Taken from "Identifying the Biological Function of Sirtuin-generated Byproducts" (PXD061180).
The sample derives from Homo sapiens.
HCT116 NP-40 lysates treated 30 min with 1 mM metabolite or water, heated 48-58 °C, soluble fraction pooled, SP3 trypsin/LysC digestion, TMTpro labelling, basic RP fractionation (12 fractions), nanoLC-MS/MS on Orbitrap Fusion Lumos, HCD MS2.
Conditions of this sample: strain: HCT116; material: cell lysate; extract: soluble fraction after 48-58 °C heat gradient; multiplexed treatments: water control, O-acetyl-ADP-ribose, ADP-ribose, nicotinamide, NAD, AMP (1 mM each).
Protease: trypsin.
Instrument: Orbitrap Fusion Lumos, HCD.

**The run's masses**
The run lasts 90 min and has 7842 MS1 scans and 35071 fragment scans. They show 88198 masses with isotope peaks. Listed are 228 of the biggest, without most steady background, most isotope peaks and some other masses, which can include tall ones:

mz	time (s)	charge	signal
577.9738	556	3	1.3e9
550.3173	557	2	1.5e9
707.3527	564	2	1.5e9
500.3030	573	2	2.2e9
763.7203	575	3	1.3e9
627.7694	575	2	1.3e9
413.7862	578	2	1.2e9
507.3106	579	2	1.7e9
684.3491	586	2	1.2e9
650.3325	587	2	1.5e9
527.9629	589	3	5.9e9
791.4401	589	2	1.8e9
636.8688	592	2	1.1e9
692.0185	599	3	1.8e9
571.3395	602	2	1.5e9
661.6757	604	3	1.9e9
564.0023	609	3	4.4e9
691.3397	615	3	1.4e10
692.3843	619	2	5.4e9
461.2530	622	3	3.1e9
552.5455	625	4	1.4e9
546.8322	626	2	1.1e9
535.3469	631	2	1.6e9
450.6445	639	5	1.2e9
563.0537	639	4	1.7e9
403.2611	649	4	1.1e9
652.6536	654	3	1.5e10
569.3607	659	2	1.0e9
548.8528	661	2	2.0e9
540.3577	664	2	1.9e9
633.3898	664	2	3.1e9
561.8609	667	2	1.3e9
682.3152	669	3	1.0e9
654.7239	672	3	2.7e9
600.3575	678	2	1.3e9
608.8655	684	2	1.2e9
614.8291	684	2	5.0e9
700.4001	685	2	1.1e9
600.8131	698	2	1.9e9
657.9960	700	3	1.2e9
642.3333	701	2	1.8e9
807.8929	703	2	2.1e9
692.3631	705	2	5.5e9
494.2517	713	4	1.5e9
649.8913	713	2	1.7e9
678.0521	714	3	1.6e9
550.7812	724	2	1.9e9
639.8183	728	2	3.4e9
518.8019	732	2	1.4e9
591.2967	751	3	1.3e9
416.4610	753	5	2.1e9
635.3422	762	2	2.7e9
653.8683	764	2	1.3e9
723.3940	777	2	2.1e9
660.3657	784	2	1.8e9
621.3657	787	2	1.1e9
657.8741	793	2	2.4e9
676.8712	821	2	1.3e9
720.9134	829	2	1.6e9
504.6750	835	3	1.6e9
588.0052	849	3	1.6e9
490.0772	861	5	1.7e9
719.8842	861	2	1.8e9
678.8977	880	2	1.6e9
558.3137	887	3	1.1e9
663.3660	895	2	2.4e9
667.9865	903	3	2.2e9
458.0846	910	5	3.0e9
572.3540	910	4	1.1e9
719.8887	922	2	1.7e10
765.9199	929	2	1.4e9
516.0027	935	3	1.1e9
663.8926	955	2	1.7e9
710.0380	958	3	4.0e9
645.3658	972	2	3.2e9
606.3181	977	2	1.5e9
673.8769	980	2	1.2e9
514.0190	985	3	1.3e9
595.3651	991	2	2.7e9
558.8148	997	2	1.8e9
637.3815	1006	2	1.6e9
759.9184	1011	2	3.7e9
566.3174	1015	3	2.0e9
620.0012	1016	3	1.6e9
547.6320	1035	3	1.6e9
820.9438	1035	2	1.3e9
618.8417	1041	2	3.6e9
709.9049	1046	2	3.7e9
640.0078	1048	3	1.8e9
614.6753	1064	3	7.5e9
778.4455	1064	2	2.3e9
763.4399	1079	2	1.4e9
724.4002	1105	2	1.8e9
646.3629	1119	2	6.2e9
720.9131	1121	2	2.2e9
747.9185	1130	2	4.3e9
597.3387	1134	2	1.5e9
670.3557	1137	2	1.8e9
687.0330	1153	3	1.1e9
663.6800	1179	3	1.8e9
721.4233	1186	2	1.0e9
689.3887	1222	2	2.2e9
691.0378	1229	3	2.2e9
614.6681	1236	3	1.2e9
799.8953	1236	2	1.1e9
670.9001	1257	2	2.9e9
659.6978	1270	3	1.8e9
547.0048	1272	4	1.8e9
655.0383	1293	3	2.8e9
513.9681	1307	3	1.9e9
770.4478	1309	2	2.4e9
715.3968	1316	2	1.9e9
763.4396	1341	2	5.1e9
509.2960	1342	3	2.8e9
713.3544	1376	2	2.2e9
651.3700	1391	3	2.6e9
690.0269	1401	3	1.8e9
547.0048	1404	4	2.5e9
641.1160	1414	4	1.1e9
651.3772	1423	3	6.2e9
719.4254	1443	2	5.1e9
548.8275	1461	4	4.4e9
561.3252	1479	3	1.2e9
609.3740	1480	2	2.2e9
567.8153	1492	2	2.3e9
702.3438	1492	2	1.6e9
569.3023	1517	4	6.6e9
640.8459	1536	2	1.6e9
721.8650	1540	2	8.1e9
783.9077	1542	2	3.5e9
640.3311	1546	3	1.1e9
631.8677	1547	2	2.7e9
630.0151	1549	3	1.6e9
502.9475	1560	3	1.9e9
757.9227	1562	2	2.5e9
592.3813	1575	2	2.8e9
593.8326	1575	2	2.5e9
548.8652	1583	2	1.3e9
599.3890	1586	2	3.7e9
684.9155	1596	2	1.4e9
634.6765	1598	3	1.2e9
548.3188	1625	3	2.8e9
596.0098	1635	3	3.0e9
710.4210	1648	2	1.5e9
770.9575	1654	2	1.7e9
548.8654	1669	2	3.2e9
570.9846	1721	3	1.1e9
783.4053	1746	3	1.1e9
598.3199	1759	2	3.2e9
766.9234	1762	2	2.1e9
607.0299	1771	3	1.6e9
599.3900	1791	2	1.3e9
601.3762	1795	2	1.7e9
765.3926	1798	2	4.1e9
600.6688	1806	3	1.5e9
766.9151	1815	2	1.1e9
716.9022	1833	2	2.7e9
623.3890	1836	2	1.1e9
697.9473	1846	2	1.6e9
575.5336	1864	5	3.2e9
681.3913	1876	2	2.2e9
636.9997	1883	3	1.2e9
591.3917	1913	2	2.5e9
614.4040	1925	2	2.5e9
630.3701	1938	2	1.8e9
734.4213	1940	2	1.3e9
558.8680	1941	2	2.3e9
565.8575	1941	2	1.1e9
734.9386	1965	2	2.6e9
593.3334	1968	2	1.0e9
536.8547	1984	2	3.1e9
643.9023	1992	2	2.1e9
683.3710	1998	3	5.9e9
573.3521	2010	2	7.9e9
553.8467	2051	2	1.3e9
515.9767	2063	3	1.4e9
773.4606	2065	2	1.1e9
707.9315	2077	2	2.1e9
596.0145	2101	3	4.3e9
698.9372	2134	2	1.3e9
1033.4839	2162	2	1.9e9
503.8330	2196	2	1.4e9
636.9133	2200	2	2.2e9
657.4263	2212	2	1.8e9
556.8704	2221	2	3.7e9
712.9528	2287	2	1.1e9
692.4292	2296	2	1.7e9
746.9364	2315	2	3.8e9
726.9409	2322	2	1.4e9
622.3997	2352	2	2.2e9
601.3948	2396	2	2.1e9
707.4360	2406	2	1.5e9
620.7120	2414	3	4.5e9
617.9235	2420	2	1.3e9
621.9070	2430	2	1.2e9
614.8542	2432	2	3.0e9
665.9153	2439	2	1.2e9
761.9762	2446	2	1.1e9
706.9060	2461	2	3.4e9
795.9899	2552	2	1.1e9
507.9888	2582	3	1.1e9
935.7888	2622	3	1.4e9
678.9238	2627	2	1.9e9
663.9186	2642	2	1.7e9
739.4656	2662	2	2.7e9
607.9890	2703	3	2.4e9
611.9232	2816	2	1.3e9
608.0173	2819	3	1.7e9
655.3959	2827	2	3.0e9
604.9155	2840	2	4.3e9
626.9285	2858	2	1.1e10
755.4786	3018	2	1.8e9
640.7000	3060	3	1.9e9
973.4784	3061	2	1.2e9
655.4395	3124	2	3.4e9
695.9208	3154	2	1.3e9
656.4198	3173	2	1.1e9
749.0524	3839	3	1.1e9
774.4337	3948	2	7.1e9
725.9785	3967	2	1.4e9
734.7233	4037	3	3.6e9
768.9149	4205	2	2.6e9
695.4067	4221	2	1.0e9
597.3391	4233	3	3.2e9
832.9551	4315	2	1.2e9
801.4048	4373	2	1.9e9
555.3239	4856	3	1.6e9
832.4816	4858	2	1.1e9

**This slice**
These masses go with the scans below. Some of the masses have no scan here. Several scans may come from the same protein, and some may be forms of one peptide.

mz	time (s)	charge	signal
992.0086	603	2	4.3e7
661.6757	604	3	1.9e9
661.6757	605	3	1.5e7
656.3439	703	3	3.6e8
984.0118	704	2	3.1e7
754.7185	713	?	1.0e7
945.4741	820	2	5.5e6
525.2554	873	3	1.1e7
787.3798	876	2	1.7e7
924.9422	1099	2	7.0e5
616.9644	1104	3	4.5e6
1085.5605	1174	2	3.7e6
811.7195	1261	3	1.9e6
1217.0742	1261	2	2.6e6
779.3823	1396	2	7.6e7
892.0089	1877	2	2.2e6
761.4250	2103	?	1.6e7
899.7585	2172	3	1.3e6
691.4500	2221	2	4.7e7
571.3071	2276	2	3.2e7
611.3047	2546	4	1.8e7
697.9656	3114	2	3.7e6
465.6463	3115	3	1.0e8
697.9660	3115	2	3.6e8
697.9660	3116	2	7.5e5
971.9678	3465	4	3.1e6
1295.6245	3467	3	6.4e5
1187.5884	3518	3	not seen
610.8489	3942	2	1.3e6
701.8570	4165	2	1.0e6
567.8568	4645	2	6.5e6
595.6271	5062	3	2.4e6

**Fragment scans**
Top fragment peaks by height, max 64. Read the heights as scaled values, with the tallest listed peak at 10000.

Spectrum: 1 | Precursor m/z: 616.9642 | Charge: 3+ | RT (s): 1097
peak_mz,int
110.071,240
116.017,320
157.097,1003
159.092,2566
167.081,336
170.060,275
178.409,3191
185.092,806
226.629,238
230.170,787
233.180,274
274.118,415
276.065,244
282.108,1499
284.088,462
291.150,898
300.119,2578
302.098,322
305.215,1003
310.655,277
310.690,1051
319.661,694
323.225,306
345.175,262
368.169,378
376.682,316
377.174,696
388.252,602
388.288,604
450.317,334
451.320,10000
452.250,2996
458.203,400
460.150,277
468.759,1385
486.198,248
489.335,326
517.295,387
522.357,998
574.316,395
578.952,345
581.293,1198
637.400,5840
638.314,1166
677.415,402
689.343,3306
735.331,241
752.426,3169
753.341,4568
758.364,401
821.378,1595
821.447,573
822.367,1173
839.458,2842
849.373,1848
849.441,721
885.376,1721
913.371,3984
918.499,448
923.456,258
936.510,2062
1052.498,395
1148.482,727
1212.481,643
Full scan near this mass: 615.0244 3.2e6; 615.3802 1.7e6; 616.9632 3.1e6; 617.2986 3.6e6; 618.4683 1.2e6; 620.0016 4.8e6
Assignments: 451.320 is y1 | 637.400 is y2 | 752.426 is y3 | 839.458 is y4 | 936.510 is y5 | 468.759 is y5^2+ | 452.250 is b1 | 581.293 is b2 | 638.314 is b3 | 753.341 is b4 | 913.371 is b5 | 1212.481 is b8 | 310.690 is y2-NH3^2+ | 821.447 is y4-H2O | 918.499 is y5-H2O | 517.295 is b2-CH4SO | 574.316 is b3-CH4SO | 689.343 is b4-CH4SO | 735.331 is b4-H2O | 849.373 is b5-CH4SO | 1148.482 is b8-CH4SO | 885.376 is a5 | 157.097 is int. PS-CO | 167.081 is int. PS-H2O | 185.092 is int. PS | 276.065 is int. DC[+57.0215] | 282.108 is int. PSD-H2O | 284.088 is int. EGD-H2O | 300.119 is int. PSD | 302.098 is int. EGD | 460.150 is int. DC[+57.0215]PS | 486.198 is int. PSDW | 159.092 is imm. W | 305.215 is intact tag
ID: [+304.2071]-M[+15.9949]EGDC[+57.0215]PSDWK[+304.2071]
Confidence in the match: 99%
Protein: Transferrin receptor protein 1 (TFRC, P02786)

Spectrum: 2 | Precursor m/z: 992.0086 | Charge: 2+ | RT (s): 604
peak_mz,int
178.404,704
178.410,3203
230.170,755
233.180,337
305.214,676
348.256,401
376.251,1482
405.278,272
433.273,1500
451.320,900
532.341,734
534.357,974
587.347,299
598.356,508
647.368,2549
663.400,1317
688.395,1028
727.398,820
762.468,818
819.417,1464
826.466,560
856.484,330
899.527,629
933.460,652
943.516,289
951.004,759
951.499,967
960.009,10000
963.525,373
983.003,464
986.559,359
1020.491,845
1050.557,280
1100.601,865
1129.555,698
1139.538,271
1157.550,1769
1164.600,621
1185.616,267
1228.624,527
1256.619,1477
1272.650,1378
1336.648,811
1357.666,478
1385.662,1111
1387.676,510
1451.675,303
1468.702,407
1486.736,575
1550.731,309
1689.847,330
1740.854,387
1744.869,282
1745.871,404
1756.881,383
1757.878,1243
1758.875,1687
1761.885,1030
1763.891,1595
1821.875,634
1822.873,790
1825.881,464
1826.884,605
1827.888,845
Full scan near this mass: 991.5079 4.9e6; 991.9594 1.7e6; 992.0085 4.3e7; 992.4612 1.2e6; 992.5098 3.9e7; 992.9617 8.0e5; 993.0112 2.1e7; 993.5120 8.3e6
Assignments: 451.320 is y1 | 598.356 is y2 | 727.398 is y3 | 826.466 is y4 | 963.525 is y5 | 1050.557 is y6 | 1164.600 is y7 | 1336.648 is y9 | 1451.675 is y10 | 1550.731 is y11 | 433.273 is b1 | 532.341 is b2 | 647.368 is b3 | 819.417 is b5 | 933.460 is b6 | 1020.491 is b7 | 1157.550 is b8 | 1256.619 is b9 | 1385.662 is b10 | 534.357 is y2-CH4SO | 663.400 is y3-CH4SO | 762.468 is y4-CH4SO | 899.527 is y5-CH4SO | 986.559 is y6-CH4SO | 1100.601 is y7-CH4SO | 1272.650 is y9-CH4SO | 1387.676 is y10-CH4SO | 1486.736 is y11-CH4SO | 1139.538 is b8-H2O | 1468.702 is b11-CH4SO | 405.278 is a1 | 1129.555 is a8 | 1228.624 is a9 | 1357.666 is a10 | 960.009 is precursor-CH4SO^2+ | 983.003 is precursor-H2O^2+ | 305.214 is intact tag
ID: [+304.2071]-QVDGDNSHVEM[+15.9949]K[+304.2071]
Confidence in the match: 99%
Protein: Transferrin receptor protein 1 (TFRC, P02786)

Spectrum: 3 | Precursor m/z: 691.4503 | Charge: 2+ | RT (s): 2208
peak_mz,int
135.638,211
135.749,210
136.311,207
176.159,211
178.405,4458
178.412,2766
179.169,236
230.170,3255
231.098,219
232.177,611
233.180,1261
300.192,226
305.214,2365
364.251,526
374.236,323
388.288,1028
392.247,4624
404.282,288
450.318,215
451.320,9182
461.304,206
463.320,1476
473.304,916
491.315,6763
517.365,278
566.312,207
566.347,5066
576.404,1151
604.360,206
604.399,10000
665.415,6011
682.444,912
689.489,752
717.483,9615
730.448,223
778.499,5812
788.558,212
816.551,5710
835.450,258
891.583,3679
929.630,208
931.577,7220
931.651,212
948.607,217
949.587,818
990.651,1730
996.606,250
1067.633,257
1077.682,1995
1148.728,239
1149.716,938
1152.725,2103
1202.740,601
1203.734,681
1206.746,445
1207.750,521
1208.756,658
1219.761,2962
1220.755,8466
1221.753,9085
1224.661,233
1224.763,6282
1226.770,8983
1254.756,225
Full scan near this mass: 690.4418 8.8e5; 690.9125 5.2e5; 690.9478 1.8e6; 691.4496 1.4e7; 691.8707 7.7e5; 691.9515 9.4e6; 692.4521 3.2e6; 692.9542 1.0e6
Assignments: 451.320 is y1 | 566.347 is y2 | 665.415 is y3 | 778.499 is y4 | 891.583 is y5 | 990.651 is y6 | 392.247 is b1 | 491.315 is b2 | 604.399 is b3 | 717.483 is b4 | 816.551 is b5 | 931.577 is b6 | 473.304 is b2-H2O | 364.251 is a1 | 463.320 is a2 | 576.404 is a3 | 689.489 is a4 | 788.558 is a5 | 682.444 is precursor-H2O^2+ | 305.214 is intact tag
ID: [+304.2071]-SVIIVDK[+304.2071]
Confidence in the match: 99%
Protein: Transferrin receptor protein 1 (TFRC, P02786)

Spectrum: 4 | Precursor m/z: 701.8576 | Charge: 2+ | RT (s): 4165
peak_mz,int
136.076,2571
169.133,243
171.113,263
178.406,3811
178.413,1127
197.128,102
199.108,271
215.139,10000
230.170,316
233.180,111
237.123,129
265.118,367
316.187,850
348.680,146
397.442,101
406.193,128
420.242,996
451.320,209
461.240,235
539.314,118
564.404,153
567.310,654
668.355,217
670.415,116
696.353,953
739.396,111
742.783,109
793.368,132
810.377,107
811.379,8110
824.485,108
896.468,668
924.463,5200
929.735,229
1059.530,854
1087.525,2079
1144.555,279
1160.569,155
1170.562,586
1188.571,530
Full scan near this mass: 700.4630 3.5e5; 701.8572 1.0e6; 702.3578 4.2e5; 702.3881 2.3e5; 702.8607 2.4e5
Assignments: 215.139 is y2 | 316.187 is y3 | 420.242 is b1 | 567.310 is b2 | 696.353 is b3 | 811.379 is b4 | 924.463 is b5 | 1087.525 is b6 | 1188.571 is b7 | 197.128 is y2-H2O | 461.240 is y4-H2O | 793.368 is b4-H2O | 1170.562 is b7-H2O | 539.314 is a2 | 668.355 is a3 | 896.468 is a5 | 1059.530 is a6 | 171.113 is int. TP-CO | 199.108 is int. TP | 237.123 is int. YT-CO | 265.118 is int. YT | 136.076 is imm. Y
ID: [+304.2071]-DFEDLYTPV
Confidence in the match: 99%
Protein: Transferrin receptor protein 1 (TFRC, P02786)

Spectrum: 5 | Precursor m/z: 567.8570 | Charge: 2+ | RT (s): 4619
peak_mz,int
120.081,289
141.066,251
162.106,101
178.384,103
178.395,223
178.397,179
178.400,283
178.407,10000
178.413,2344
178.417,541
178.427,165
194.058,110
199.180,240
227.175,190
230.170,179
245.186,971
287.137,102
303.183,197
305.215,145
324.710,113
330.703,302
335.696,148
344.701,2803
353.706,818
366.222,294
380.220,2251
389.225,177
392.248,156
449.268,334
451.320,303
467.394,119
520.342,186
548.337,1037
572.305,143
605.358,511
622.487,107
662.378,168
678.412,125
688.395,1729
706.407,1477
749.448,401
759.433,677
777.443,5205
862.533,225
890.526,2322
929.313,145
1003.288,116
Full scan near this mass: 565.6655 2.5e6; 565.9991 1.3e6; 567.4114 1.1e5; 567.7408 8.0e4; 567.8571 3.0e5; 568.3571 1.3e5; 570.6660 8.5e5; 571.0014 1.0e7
Assignments: 245.186 is y2 | 392.248 is b1 | 449.268 is b2 | 548.337 is b3 | 605.358 is b4 | 706.407 is b5 | 777.443 is b6 | 890.526 is b7 | 227.175 is y2-H2O | 688.395 is b5-H2O | 759.433 is b6-H2O | 520.342 is a3 | 678.412 is a5 | 749.448 is a6 | 862.533 is a7 | 305.215 is intact tag
ID: [+304.2071]-SGVGTALLL
Confidence in the match: 99%
Protein: Transferrin receptor protein 1 (TFRC, P02786)

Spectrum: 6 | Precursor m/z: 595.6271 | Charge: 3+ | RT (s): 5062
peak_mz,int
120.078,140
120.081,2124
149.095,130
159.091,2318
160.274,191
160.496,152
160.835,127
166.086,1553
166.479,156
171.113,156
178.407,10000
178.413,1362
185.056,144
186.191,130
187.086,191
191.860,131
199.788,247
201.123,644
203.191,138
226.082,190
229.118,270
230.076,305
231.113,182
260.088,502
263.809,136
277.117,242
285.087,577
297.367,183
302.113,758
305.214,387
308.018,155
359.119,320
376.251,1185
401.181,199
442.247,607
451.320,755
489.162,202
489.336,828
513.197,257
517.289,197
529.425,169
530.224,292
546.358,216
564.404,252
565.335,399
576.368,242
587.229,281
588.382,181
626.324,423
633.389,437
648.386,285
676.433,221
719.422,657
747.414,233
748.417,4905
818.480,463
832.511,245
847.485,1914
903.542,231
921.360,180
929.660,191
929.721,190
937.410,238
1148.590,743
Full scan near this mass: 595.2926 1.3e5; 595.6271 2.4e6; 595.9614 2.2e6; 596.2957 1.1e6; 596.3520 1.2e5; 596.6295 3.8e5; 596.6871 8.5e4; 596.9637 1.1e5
Assignments: 166.086 is y1 | 376.251 is b1 | 489.336 is b2 | 576.368 is b3 | 633.389 is b4 | 748.417 is b5 | 847.485 is b6 | 1148.590 is b8 | 277.117 is y2-H2O | 921.360 is y7-NH3 | 260.088 is int. SGD | 359.119 is int. DNE | 401.181 is int. DVW | 530.224 is int. WDID | 120.081 is imm. F | 159.091 is imm. W | 305.214 is intact tag
ID: [+304.2071]-ALSGDVWDIDNEF
Confidence in the match: 99%
Protein: Transferrin receptor protein 1 (TFRC, P02786)

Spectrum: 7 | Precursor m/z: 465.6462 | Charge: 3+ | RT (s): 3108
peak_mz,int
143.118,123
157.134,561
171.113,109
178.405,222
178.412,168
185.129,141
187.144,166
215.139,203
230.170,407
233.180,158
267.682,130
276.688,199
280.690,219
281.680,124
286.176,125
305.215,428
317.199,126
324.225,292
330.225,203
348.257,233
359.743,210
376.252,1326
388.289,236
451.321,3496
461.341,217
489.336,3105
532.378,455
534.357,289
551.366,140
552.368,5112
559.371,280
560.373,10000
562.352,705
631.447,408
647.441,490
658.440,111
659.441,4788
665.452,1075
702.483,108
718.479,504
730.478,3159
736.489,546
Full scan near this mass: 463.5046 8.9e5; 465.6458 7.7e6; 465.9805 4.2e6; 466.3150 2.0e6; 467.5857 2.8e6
Assignments: 451.321 is y1 | 552.368 is y2 | 276.688 is y2^2+ | 665.452 is y3 | 736.489 is y4 | 376.252 is b1 | 489.336 is b2 | 560.373 is b3 | 659.441 is b4 | 730.478 is b5 | 534.357 is y2-H2O | 267.682 is y2-H2O^2+ | 647.441 is y3-H2O | 324.225 is y3-H2O^2+ | 718.479 is y4-H2O | 359.743 is y4-H2O^2+ | 348.257 is a1 | 461.341 is a2 | 532.378 is a3 | 631.447 is a4 | 702.483 is a5 | 143.118 is int. AV-CO | 157.134 is int. LA-CO | 171.113 is int. AV | 185.129 is int. LA | 187.144 is int. LT-CO | 215.139 is int. LT | 286.176 is int. ALT | 305.215 is intact tag
ID: [+304.2071]-ALAVALTK[+304.2071]
Confidence in the match: 99%
Protein: Lysosomal alpha-glucosidase (GAA, P10253)

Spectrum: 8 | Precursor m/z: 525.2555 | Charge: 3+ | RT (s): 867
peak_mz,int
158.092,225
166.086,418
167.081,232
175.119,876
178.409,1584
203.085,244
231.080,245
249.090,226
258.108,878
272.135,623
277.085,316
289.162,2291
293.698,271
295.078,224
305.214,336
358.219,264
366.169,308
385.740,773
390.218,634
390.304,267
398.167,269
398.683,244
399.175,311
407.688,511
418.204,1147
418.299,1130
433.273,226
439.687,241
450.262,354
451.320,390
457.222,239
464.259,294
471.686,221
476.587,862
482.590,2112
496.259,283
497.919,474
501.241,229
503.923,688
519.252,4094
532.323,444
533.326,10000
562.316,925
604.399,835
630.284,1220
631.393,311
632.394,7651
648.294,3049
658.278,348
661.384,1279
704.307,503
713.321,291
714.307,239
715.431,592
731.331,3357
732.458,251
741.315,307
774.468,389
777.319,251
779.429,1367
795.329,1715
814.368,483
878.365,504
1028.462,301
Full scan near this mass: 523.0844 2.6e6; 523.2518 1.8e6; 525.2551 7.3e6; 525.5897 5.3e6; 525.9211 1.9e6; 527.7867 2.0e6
Assignments: 175.119 is y1 | 289.162 is y2 | 418.204 is y3 | 519.252 is y4 | 648.294 is y5 | 795.329 is y6 | 398.167 is y6^2+ | 471.686 is y7^2+ | 418.299 is b1 | 533.326 is b2 | 632.394 is b3 | 779.429 is b4 | 158.092 is y1-NH3 | 272.135 is y2-NH3 | 501.241 is y4-H2O | 630.284 is y5-H2O | 731.331 is y6-CH4SO | 777.319 is y6-H2O | 366.169 is y6-CH4SO^2+ | 878.365 is y7-CH4SO | 439.687 is y7-CH4SO^2+ | 715.431 is b4-CH4SO | 390.304 is a1 | 604.399 is a3 | 503.923 is precursor-CH4SO^3+ | 249.090 is int. M[+15.9949]E-CO | 277.085 is int. M[+15.9949]E | 295.078 is int. M[+15.9949]M[+15.9949] | 305.214 is intact tag
ID: [+304.2071]-LDVM[+15.9949]M[+15.9949]ETENR
Confidence in the match: 99%
Protein: Lysosomal alpha-glucosidase (GAA, P10253)

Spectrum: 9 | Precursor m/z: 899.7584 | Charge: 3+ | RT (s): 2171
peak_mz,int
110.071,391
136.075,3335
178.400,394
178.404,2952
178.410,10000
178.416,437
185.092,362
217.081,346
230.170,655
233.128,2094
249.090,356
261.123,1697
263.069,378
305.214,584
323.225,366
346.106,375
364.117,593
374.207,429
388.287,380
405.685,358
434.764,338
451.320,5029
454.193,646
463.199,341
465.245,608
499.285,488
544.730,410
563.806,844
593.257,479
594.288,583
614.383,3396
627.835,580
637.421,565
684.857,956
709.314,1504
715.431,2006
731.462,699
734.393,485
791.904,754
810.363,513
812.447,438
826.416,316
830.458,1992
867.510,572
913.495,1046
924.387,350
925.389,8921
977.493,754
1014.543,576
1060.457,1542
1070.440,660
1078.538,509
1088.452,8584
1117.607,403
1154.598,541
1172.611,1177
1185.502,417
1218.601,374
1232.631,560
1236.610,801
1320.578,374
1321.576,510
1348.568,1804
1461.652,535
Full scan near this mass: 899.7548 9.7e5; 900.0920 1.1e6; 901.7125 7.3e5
Assignments: 451.320 is y1 | 614.383 is y2 | 715.431 is y3 | 830.458 is y4 | 977.493 is y5 | 1078.538 is y6 | 1236.610 is y8 | 465.245 is b1 | 594.288 is b2 | 709.314 is b3 | 810.363 is b4 | 925.389 is b5 | 1088.452 is b6 | 1185.502 is b7 | 1348.568 is b8 | 1461.652 is b9 | 812.447 is y4-H2O | 913.495 is y5-CH4SO | 1014.543 is y6-CH4SO | 1172.611 is y8-CH4SO | 1218.601 is y8-H2O | 1070.440 is b6-H2O | 1060.457 is a6 | 1320.578 is a8 | 217.081 is int. DT | 233.128 is int. YP-CO | 249.090 is int. TM[+15.9949] | 261.123 is int. YP | 263.069 is int. M[+15.9949]D | 346.106 is int. TM[+15.9949]D-H2O | 364.117 is int. TM[+15.9949]D | 374.207 is int. PYL | 136.075 is imm. Y | 305.214 is intact tag | 1321.576 is a8 M+1
ID: [+304.2071]-C[+57.0215]EDTDYPYLGTTM[+15.9949]DTYK[+304.2071]
Confidence in the match: 99%
Protein: Transferrin receptor protein 1 (TFRC, P02786)

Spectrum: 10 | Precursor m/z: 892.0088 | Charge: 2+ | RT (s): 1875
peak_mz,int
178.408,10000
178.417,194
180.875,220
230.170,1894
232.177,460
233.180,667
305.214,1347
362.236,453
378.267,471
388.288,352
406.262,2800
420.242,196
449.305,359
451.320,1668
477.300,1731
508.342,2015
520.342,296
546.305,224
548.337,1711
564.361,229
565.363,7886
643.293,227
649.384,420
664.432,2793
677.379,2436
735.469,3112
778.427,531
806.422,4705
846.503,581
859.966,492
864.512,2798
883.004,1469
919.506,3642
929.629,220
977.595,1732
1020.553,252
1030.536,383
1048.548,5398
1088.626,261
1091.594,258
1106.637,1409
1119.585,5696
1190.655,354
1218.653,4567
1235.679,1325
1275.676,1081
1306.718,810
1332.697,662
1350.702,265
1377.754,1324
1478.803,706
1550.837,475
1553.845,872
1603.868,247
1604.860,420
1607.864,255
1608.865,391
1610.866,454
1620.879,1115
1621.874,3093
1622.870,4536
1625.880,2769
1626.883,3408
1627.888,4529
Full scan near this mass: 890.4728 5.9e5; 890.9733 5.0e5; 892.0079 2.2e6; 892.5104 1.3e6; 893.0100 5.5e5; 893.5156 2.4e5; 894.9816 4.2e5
Assignments: 451.320 is y1 | 508.342 is y2 | 565.363 is y3 | 664.432 is y4 | 735.469 is y5 | 864.512 is y6 | 977.595 is y7 | 1106.637 is y8 | 1235.679 is y9 | 1306.718 is y10 | 1377.754 is y11 | 406.262 is b1 | 477.300 is b2 | 548.337 is b3 | 677.379 is b4 | 806.422 is b5 | 919.506 is b6 | 1048.548 is b7 | 1119.585 is b8 | 1218.653 is b9 | 1275.676 is b10 | 1332.697 is b11 | 846.503 is y6-H2O | 1088.626 is y8-H2O | 1030.536 is b7-H2O | 378.267 is a1 | 449.305 is a2 | 520.342 is a3 | 649.384 is a4 | 778.427 is a5 | 1020.553 is a7 | 1091.594 is a8 | 1190.655 is a9 | 883.004 is precursor-H2O^2+ | 305.214 is intact tag
ID: [+304.2071]-TAAEEIEAVGGK[+304.2071]
Confidence in the match: 99%
Protein: Hydroxysteroid dehydrogenase-like protein 2 (HSDL2, Q6YN16)

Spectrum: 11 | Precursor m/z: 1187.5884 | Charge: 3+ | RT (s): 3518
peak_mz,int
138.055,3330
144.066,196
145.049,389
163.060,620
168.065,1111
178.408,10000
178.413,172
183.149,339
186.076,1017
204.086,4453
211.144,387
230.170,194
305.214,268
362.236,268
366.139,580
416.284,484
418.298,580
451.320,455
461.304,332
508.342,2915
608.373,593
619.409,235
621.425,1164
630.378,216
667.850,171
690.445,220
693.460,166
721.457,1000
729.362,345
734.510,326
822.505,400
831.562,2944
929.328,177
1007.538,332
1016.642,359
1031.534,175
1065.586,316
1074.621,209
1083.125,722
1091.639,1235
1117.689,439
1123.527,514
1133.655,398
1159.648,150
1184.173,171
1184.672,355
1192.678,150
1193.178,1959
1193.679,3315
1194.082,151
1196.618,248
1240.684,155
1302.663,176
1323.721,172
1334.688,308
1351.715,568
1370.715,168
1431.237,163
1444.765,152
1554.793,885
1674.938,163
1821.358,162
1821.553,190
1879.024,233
Assignments: 451.320 is y1 | 508.342 is y2 | 621.425 is y3 | 734.510 is y4 | 831.562 is y5 | 416.284 is y5^2+ | 1016.642 is y7 | 1117.689 is y8 | 362.236 is b1 | 461.304 is b2 | 608.373 is b3 | 721.457 is b4 | 822.505 is b5 | 1065.586 is b7 | 1351.715 is b10 | 1674.938 is b13 | 1334.688 is b10-NH3 | 693.460 is a4 | 1323.721 is a10 | 138.055 is HexNAc fragment oxonium | 144.066 is HexNAc fragment oxonium | 168.065 is HexNAc-2H2O oxonium | 186.076 is HexNAc-H2O oxonium | 204.086 is HexNAc oxonium | 366.139 is HexHexNAc oxonium | 1091.639 is Y0^2+ | 1193.178 is Y1^2+ | 183.149 is int. PL-CO | 211.144 is int. PL | 305.214 is intact tag | 1193.679 is Y1^2+ M+1
ID: [+304.2071]-GVFITN[+1378.4757]ETGQPLIGK[+304.2071]
Confidence in the match: 90%
Protein: Lysosomal alpha-glucosidase (GAA, P10253)

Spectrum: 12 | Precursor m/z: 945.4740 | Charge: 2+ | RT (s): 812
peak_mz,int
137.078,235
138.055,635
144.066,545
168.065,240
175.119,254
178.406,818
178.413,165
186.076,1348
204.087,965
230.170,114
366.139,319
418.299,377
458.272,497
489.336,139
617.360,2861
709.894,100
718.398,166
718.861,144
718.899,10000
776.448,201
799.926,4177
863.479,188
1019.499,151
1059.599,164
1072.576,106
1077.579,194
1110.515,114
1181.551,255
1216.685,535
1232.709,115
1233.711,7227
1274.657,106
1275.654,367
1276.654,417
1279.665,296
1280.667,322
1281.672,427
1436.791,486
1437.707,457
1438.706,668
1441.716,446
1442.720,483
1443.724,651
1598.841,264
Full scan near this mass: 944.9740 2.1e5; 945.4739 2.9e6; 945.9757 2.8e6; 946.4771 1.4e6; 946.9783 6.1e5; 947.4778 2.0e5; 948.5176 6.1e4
Assignments: 418.299 is b1 | 489.336 is b2 | 776.448 is b5 | 863.479 is b6 | 1059.599 is b8
ID: [+304.2071]-LAGTESPVREEPGED
Confidence in the match: 50%
Also possible: another sequence or form (50%)
Protein: Transferrin receptor protein 1 (TFRC, P02786), if the peptide is right

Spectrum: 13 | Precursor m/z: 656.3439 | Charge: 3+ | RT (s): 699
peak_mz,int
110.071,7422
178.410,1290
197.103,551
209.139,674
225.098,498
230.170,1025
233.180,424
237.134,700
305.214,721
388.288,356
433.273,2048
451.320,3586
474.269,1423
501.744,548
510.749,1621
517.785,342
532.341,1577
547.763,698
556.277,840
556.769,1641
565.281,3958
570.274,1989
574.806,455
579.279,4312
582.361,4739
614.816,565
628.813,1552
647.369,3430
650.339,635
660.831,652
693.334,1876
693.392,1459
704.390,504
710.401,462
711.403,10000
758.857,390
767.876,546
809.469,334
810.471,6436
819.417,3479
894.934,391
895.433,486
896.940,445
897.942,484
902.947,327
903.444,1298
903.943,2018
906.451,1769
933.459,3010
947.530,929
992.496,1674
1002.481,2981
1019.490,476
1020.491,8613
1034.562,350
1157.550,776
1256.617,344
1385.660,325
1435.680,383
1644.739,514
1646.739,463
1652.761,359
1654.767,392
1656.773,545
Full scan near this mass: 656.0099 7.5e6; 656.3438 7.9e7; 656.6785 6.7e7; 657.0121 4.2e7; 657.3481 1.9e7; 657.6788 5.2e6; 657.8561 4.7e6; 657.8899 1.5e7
Relative to scan 2, this peptide measures about 15.99 Da lighter. Shared peaks include scan 2's b3, b5, b6, b7, b8, b9, b10 and y1. Shifted by that mass: that scan's y2 to 582.361, y3 to 711.403, y4 to 810.471, y5 to 947.530, y6 to 1034.562.
Assignments: 451.320 is y1 | 582.361 is y2 | 711.403 is y3 | 810.471 is y4 | 947.530 is y5 | 474.269 is y5^2+ | 1034.562 is y6 | 517.785 is y6^2+ | 574.806 is y7^2+ | 660.831 is y9^2+ | 1435.680 is y10 | 767.876 is y11^2+ | 433.273 is b1 | 532.341 is b2 | 647.369 is b3 | 704.390 is b4 | 819.417 is b5 | 933.459 is b6 | 1020.491 is b7 | 1157.550 is b8 | 579.279 is b8^2+ | 1256.617 is b9 | 628.813 is b9^2+ | 1385.660 is b10 | 693.334 is b10^2+ | 758.857 is b11^2+ | 693.392 is y3-H2O | 1002.481 is b7-H2O | 570.274 is b8-H2O^2+ | 992.496 is a7 | 650.339 is precursor-H2O^3+ | 197.103 is int. SH-CO | 209.139 is int. HV-CO | 225.098 is int. SH | 237.134 is int. HV | 110.071 is imm. H | 305.214 is intact tag
ID: [+304.2071]-QVDGDNSHVEMK[+304.2071]
Confidence in the match: 99%
Protein: Transferrin receptor protein 1 (TFRC, P02786)

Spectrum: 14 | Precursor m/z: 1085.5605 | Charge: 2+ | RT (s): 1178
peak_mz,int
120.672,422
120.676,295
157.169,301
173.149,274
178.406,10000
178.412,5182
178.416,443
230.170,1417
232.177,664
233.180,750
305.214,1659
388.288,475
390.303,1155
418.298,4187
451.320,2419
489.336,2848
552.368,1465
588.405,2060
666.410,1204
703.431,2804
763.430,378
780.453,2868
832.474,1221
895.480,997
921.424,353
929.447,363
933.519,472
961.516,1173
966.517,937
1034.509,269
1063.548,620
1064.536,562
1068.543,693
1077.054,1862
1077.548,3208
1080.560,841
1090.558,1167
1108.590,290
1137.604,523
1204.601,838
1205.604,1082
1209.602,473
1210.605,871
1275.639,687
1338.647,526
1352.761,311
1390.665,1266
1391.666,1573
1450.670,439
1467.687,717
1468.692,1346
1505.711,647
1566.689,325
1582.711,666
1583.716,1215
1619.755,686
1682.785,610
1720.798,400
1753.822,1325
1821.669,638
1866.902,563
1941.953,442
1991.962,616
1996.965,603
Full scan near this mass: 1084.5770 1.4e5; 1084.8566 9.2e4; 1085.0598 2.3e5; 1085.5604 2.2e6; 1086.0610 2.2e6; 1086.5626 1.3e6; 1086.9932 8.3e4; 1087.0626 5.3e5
Assignments: 451.320 is y1 | 552.368 is y2 | 666.410 is y3 | 780.453 is y4 | 895.480 is y5 | 966.517 is y6 | 1080.560 is y7 | 1209.602 is y8 | 1338.647 is y9 | 1467.687 is y10 | 1582.711 is y11 | 418.298 is b1 | 489.336 is b2 | 588.405 is b3 | 703.431 is b4 | 832.474 is b5 | 961.516 is b6 | 1090.558 is b7 | 1204.601 is b8 | 1275.639 is b9 | 1390.665 is b10 | 763.430 is y4-NH3 | 1450.670 is y10-NH3 | 390.303 is a1 | 933.519 is a6 | 1077.054 is precursor-NH3^2+ | 305.214 is intact tag | 1077.548 is precursor-NH3^2+ M+1 | 1205.604 is b8 M+1 | 1391.666 is b10 M+1 | 1583.716 is y11 M+1
ID: [+304.2071]-LAVDEEENADNNTK[+304.2071]
Confidence in the match: 99%
Protein: Transferrin receptor protein 1 (TFRC, P02786)

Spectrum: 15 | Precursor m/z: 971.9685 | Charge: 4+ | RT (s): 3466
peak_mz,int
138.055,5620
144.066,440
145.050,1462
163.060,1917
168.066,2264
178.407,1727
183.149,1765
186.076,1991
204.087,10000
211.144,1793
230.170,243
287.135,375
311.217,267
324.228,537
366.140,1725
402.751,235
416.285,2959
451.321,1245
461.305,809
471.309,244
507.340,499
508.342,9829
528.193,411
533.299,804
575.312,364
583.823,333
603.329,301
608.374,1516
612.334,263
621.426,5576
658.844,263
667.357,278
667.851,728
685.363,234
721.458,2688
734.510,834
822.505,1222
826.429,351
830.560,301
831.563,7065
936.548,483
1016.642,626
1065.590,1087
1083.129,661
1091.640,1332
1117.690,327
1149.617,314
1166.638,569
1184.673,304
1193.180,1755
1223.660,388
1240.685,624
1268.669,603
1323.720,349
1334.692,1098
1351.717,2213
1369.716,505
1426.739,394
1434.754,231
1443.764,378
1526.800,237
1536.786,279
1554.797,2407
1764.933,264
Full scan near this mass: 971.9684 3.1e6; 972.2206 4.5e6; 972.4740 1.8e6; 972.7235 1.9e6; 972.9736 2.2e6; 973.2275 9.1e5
Assignments: 451.321 is y1 | 508.342 is y2 | 621.426 is y3 | 311.217 is y3^2+ | 734.510 is y4 | 831.563 is y5 | 416.285 is y5^2+ | 1016.642 is y7 | 1117.690 is y8 | 461.305 is b2 | 608.374 is b3 | 721.458 is b4 | 822.505 is b5 | 936.548 is b6 | 1065.590 is b7 | 1166.638 is b8 | 1223.660 is b9 | 1351.717 is b10 | 1149.617 is b8-NH3 | 1334.692 is b10-NH3 | 1323.720 is a10 | 138.055 is HexNAc fragment oxonium | 144.066 is HexNAc fragment oxonium | 168.066 is HexNAc-2H2O oxonium | 186.076 is HexNAc-H2O oxonium | 204.087 is HexNAc oxonium | 366.140 is HexHexNAc oxonium | 528.193 is Hex2HexNAc oxonium | 1091.640 is Y0^2+ | 1193.180 is Y1^2+ | 183.149 is int. PL-CO | 211.144 is int. PL | 287.135 is int. TGQ | 324.228 is int. PLI
ID: [+304.2071]-GVFITN[+1702.5813]ETGQPLIGK[+304.2071]
Confidence in the match: 90%
Protein: Lysosomal alpha-glucosidase (GAA, P10253)

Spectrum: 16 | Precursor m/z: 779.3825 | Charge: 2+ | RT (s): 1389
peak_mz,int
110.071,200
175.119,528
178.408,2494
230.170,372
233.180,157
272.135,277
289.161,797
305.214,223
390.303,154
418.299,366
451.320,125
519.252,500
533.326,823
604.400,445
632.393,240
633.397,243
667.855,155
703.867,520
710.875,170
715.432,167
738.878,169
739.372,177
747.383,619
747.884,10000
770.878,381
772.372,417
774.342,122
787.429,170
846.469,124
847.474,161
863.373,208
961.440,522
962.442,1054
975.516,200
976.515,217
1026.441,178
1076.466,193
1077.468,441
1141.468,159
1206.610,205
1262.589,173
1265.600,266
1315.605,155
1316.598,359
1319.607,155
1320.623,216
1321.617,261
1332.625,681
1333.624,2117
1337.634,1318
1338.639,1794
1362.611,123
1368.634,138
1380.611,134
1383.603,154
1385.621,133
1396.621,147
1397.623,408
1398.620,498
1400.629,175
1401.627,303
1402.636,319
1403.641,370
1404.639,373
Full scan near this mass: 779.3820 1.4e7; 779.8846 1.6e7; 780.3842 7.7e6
Against scan 8, the neutral mass is about 15.99 Da lighter. Recurring here: that scan's b1, b2, b3, y1, y2 and y4.
Assignments: 175.119 is y1 | 289.161 is y2 | 519.252 is y4 | 418.299 is b1 | 533.326 is b2 | 632.393 is b3 | 272.135 is y2-NH3 | 961.440 is y8-CH4SO | 1076.466 is y9-CH4SO | 715.432 is b4-CH4SO | 846.469 is b5-CH4SO | 975.516 is b6-CH4SO | 390.303 is a1 | 604.400 is a3 | 747.383 is precursor-CH4SO^2+ | 305.214 is intact tag | 976.515 is b6-CH4SO M+1
ID: [+304.2071]-LDVM[+15.9949]METENR
Confidence in the match: 60%
Also possible: [+304.2071]-LDVMM[+15.9949]ETENR (30%)
The peaks do not settle the modification site.
Protein: Lysosomal alpha-glucosidase (GAA, P10253)

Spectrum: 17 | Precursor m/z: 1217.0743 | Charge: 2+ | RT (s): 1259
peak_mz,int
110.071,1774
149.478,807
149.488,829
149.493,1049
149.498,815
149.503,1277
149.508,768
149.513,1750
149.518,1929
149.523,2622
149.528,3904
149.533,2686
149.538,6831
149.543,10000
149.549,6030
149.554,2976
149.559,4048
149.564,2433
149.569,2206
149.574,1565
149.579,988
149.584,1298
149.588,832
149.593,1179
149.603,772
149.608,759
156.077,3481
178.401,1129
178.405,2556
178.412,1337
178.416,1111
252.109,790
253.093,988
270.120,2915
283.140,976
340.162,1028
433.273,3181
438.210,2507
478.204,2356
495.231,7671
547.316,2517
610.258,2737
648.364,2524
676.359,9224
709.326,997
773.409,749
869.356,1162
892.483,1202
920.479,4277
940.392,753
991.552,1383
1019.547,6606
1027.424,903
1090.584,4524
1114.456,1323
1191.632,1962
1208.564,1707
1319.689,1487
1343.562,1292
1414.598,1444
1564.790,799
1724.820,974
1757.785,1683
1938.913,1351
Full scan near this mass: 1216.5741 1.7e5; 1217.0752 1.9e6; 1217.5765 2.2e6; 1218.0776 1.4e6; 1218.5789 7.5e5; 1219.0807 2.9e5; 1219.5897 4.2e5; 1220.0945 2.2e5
Assignments: 156.077 is y1 | 270.120 is y2 | 438.210 is y4 | 495.231 is y5 | 610.258 is y6 | 709.326 is y7 | 869.356 is y8 | 940.392 is y9 | 1027.424 is y10 | 1114.456 is y11 | 1343.562 is y13 | 1414.598 is y14 | 1757.785 is y17 | 433.273 is b1 | 547.316 is b2 | 676.359 is b3 | 773.409 is b4 | 920.479 is b5 | 1019.547 is b6 | 1090.584 is b7 | 1191.632 is b8 | 1319.689 is b9 | 1564.790 is b12 | 1724.820 is b13 | 1938.913 is b15 | 252.109 is y2-H2O | 253.093 is y2-NH3 | 478.204 is y5-NH3 | 648.364 is a3 | 892.483 is a5 | 991.552 is a6 | 1208.564 is precursor-NH3^2+ | 283.140 is int. PAN | 340.162 is int. GPAN | 110.071 is imm. H
ID: [+304.2071]-QNEPFVATQSSAC[+57.0215]VDGPANH
Confidence in the match: 99%
Protein: Potassium channel subfamily K member 1 (KCNK1, O00180)

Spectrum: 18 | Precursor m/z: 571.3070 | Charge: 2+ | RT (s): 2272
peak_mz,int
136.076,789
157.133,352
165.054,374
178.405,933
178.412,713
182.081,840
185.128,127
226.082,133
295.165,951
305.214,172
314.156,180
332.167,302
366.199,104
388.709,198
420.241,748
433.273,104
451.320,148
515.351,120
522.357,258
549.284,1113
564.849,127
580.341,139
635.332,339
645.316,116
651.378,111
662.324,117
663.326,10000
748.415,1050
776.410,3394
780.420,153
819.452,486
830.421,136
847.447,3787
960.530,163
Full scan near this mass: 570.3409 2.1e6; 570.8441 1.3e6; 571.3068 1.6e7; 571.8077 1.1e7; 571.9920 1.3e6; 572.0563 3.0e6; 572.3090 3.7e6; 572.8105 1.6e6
Assignments: 182.081 is y1 | 295.165 is y2 | 366.199 is y3 | 420.241 is b1 | 549.284 is b2 | 663.326 is b3 | 776.410 is b4 | 847.447 is b5 | 960.530 is b6 | 645.316 is b3-H2O | 830.421 is b5-NH3 | 635.332 is a3 | 748.415 is a4 | 819.452 is a5 | 157.133 is int. LA-CO | 185.128 is int. LA | 136.076 is imm. Y | 305.214 is intact tag
ID: [+304.2071]-DENLALY
Confidence in the match: 99%
Protein: Transferrin receptor protein 1 (TFRC, P02786)

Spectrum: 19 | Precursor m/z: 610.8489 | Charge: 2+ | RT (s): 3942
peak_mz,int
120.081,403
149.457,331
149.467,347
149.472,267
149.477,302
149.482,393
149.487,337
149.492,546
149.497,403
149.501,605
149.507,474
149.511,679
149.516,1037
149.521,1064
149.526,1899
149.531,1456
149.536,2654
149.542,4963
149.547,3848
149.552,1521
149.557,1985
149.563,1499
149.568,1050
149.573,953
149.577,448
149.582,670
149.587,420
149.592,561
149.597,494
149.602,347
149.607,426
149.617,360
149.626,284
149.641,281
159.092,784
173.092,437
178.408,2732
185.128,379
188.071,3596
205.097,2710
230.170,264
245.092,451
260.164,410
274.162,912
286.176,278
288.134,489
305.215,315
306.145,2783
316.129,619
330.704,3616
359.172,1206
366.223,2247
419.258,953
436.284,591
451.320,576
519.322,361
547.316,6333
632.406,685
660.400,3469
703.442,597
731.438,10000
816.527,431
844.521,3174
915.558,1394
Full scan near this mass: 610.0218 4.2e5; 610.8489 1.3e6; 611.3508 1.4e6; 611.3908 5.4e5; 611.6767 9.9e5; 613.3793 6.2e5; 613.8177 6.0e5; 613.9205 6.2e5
Assignments: 205.097 is y1 | 306.145 is y2 | 419.258 is b1 | 547.316 is b2 | 660.400 is b3 | 731.438 is b4 | 844.521 is b5 | 915.558 is b6 | 288.134 is y2-H2O | 359.172 is y3-H2O | 519.322 is a2 | 632.406 is a3 | 703.442 is a4 | 816.527 is a5 | 286.176 is int. LAT | 159.092 is imm. W | 305.215 is intact tag
ID: [+304.2071]-NQLALATW
Confidence in the match: 99%
Protein: Transferrin receptor protein 1 (TFRC, P02786)

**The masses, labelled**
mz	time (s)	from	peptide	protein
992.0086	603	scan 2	[+304.2071]-QVDGDNSHVEM[+15.9949]K[+304.2071]	TFRC
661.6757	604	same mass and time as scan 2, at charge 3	[+304.2071]-QVDGDNSHVEM[+15.9949]K[+304.2071]	TFRC
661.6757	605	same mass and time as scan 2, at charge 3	[+304.2071]-QVDGDNSHVEM[+15.9949]K[+304.2071]	TFRC
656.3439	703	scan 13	[+304.2071]-QVDGDNSHVEMK[+304.2071]	TFRC
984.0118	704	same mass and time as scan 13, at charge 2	[+304.2071]-QVDGDNSHVEMK[+304.2071]	TFRC
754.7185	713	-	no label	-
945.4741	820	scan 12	[+304.2071]-LAGTESPVREEPGED (uncertain)	TFRC, if the peptide is right
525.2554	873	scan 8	[+304.2071]-LDVM[+15.9949]M[+15.9949]ETENR	GAA
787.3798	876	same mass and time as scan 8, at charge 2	[+304.2071]-LDVM[+15.9949]M[+15.9949]ETENR	GAA
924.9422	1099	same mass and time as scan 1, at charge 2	[+304.2071]-M[+15.9949]EGDC[+57.0215]PSDWK[+304.2071]	TFRC
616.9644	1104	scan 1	[+304.2071]-M[+15.9949]EGDC[+57.0215]PSDWK[+304.2071]	TFRC
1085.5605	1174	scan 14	[+304.2071]-LAVDEEENADNNTK[+304.2071]	TFRC
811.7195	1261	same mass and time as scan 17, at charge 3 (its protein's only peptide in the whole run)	[+304.2071]-QNEPFVATQSSAC[+57.0215]VDGPANH	KCNK1 (rests on one peptide)
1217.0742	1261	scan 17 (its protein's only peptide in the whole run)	[+304.2071]-QNEPFVATQSSAC[+57.0215]VDGPANH	KCNK1 (rests on one peptide)
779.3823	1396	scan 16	[+304.2071]-LDVM[+15.9949]METENR (site uncertain)	GAA
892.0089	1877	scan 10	[+304.2071]-TAAEEIEAVGGK[+304.2071]	HSDL2
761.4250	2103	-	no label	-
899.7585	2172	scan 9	[+304.2071]-C[+57.0215]EDTDYPYLGTTM[+15.9949]DTYK[+304.2071]	TFRC
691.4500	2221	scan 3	[+304.2071]-SVIIVDK[+304.2071]	TFRC
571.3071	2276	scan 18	[+304.2071]-DENLALY	TFRC
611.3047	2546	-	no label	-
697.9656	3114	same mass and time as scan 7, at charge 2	[+304.2071]-ALAVALTK[+304.2071]	GAA
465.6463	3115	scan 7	[+304.2071]-ALAVALTK[+304.2071]	GAA
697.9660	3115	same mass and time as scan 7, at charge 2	[+304.2071]-ALAVALTK[+304.2071]	GAA
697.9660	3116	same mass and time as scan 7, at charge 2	[+304.2071]-ALAVALTK[+304.2071]	GAA
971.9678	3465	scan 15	[+304.2071]-GVFITN[+1702.5813]ETGQPLIGK[+304.2071]	GAA
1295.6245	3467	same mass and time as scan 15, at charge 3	[+304.2071]-GVFITN[+1702.5813]ETGQPLIGK[+304.2071]	GAA
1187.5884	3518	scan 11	[+304.2071]-GVFITN[+1378.4757]ETGQPLIGK[+304.2071]	GAA
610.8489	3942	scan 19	[+304.2071]-NQLALATW	TFRC
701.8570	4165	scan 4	[+304.2071]-DFEDLYTPV	TFRC
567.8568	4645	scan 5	[+304.2071]-SGVGTALLL	TFRC
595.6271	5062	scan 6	[+304.2071]-ALSGDVWDIDNEF	TFRC

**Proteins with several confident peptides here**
- Scans 1, 2, 3, 4, 5, 6, 9, 13, 14, 18 and 19: 10 peptides of Transferrin receptor protein 1 (TFRC, P02786). These scans cover residues 28-53, 162-168, 199-205, 242-250, 349-358, 419-427, 558-574, 733-740 and 748-760 of its 760 residues. Scan 12 may belong here too.
- Scans 7, 8, 11, 15 and 16: 3 peptides of Lysosomal alpha-glucosidase (GAA, P10253). These scans cover residues 169-178, 465-479 and 842-849 of its 952 residues.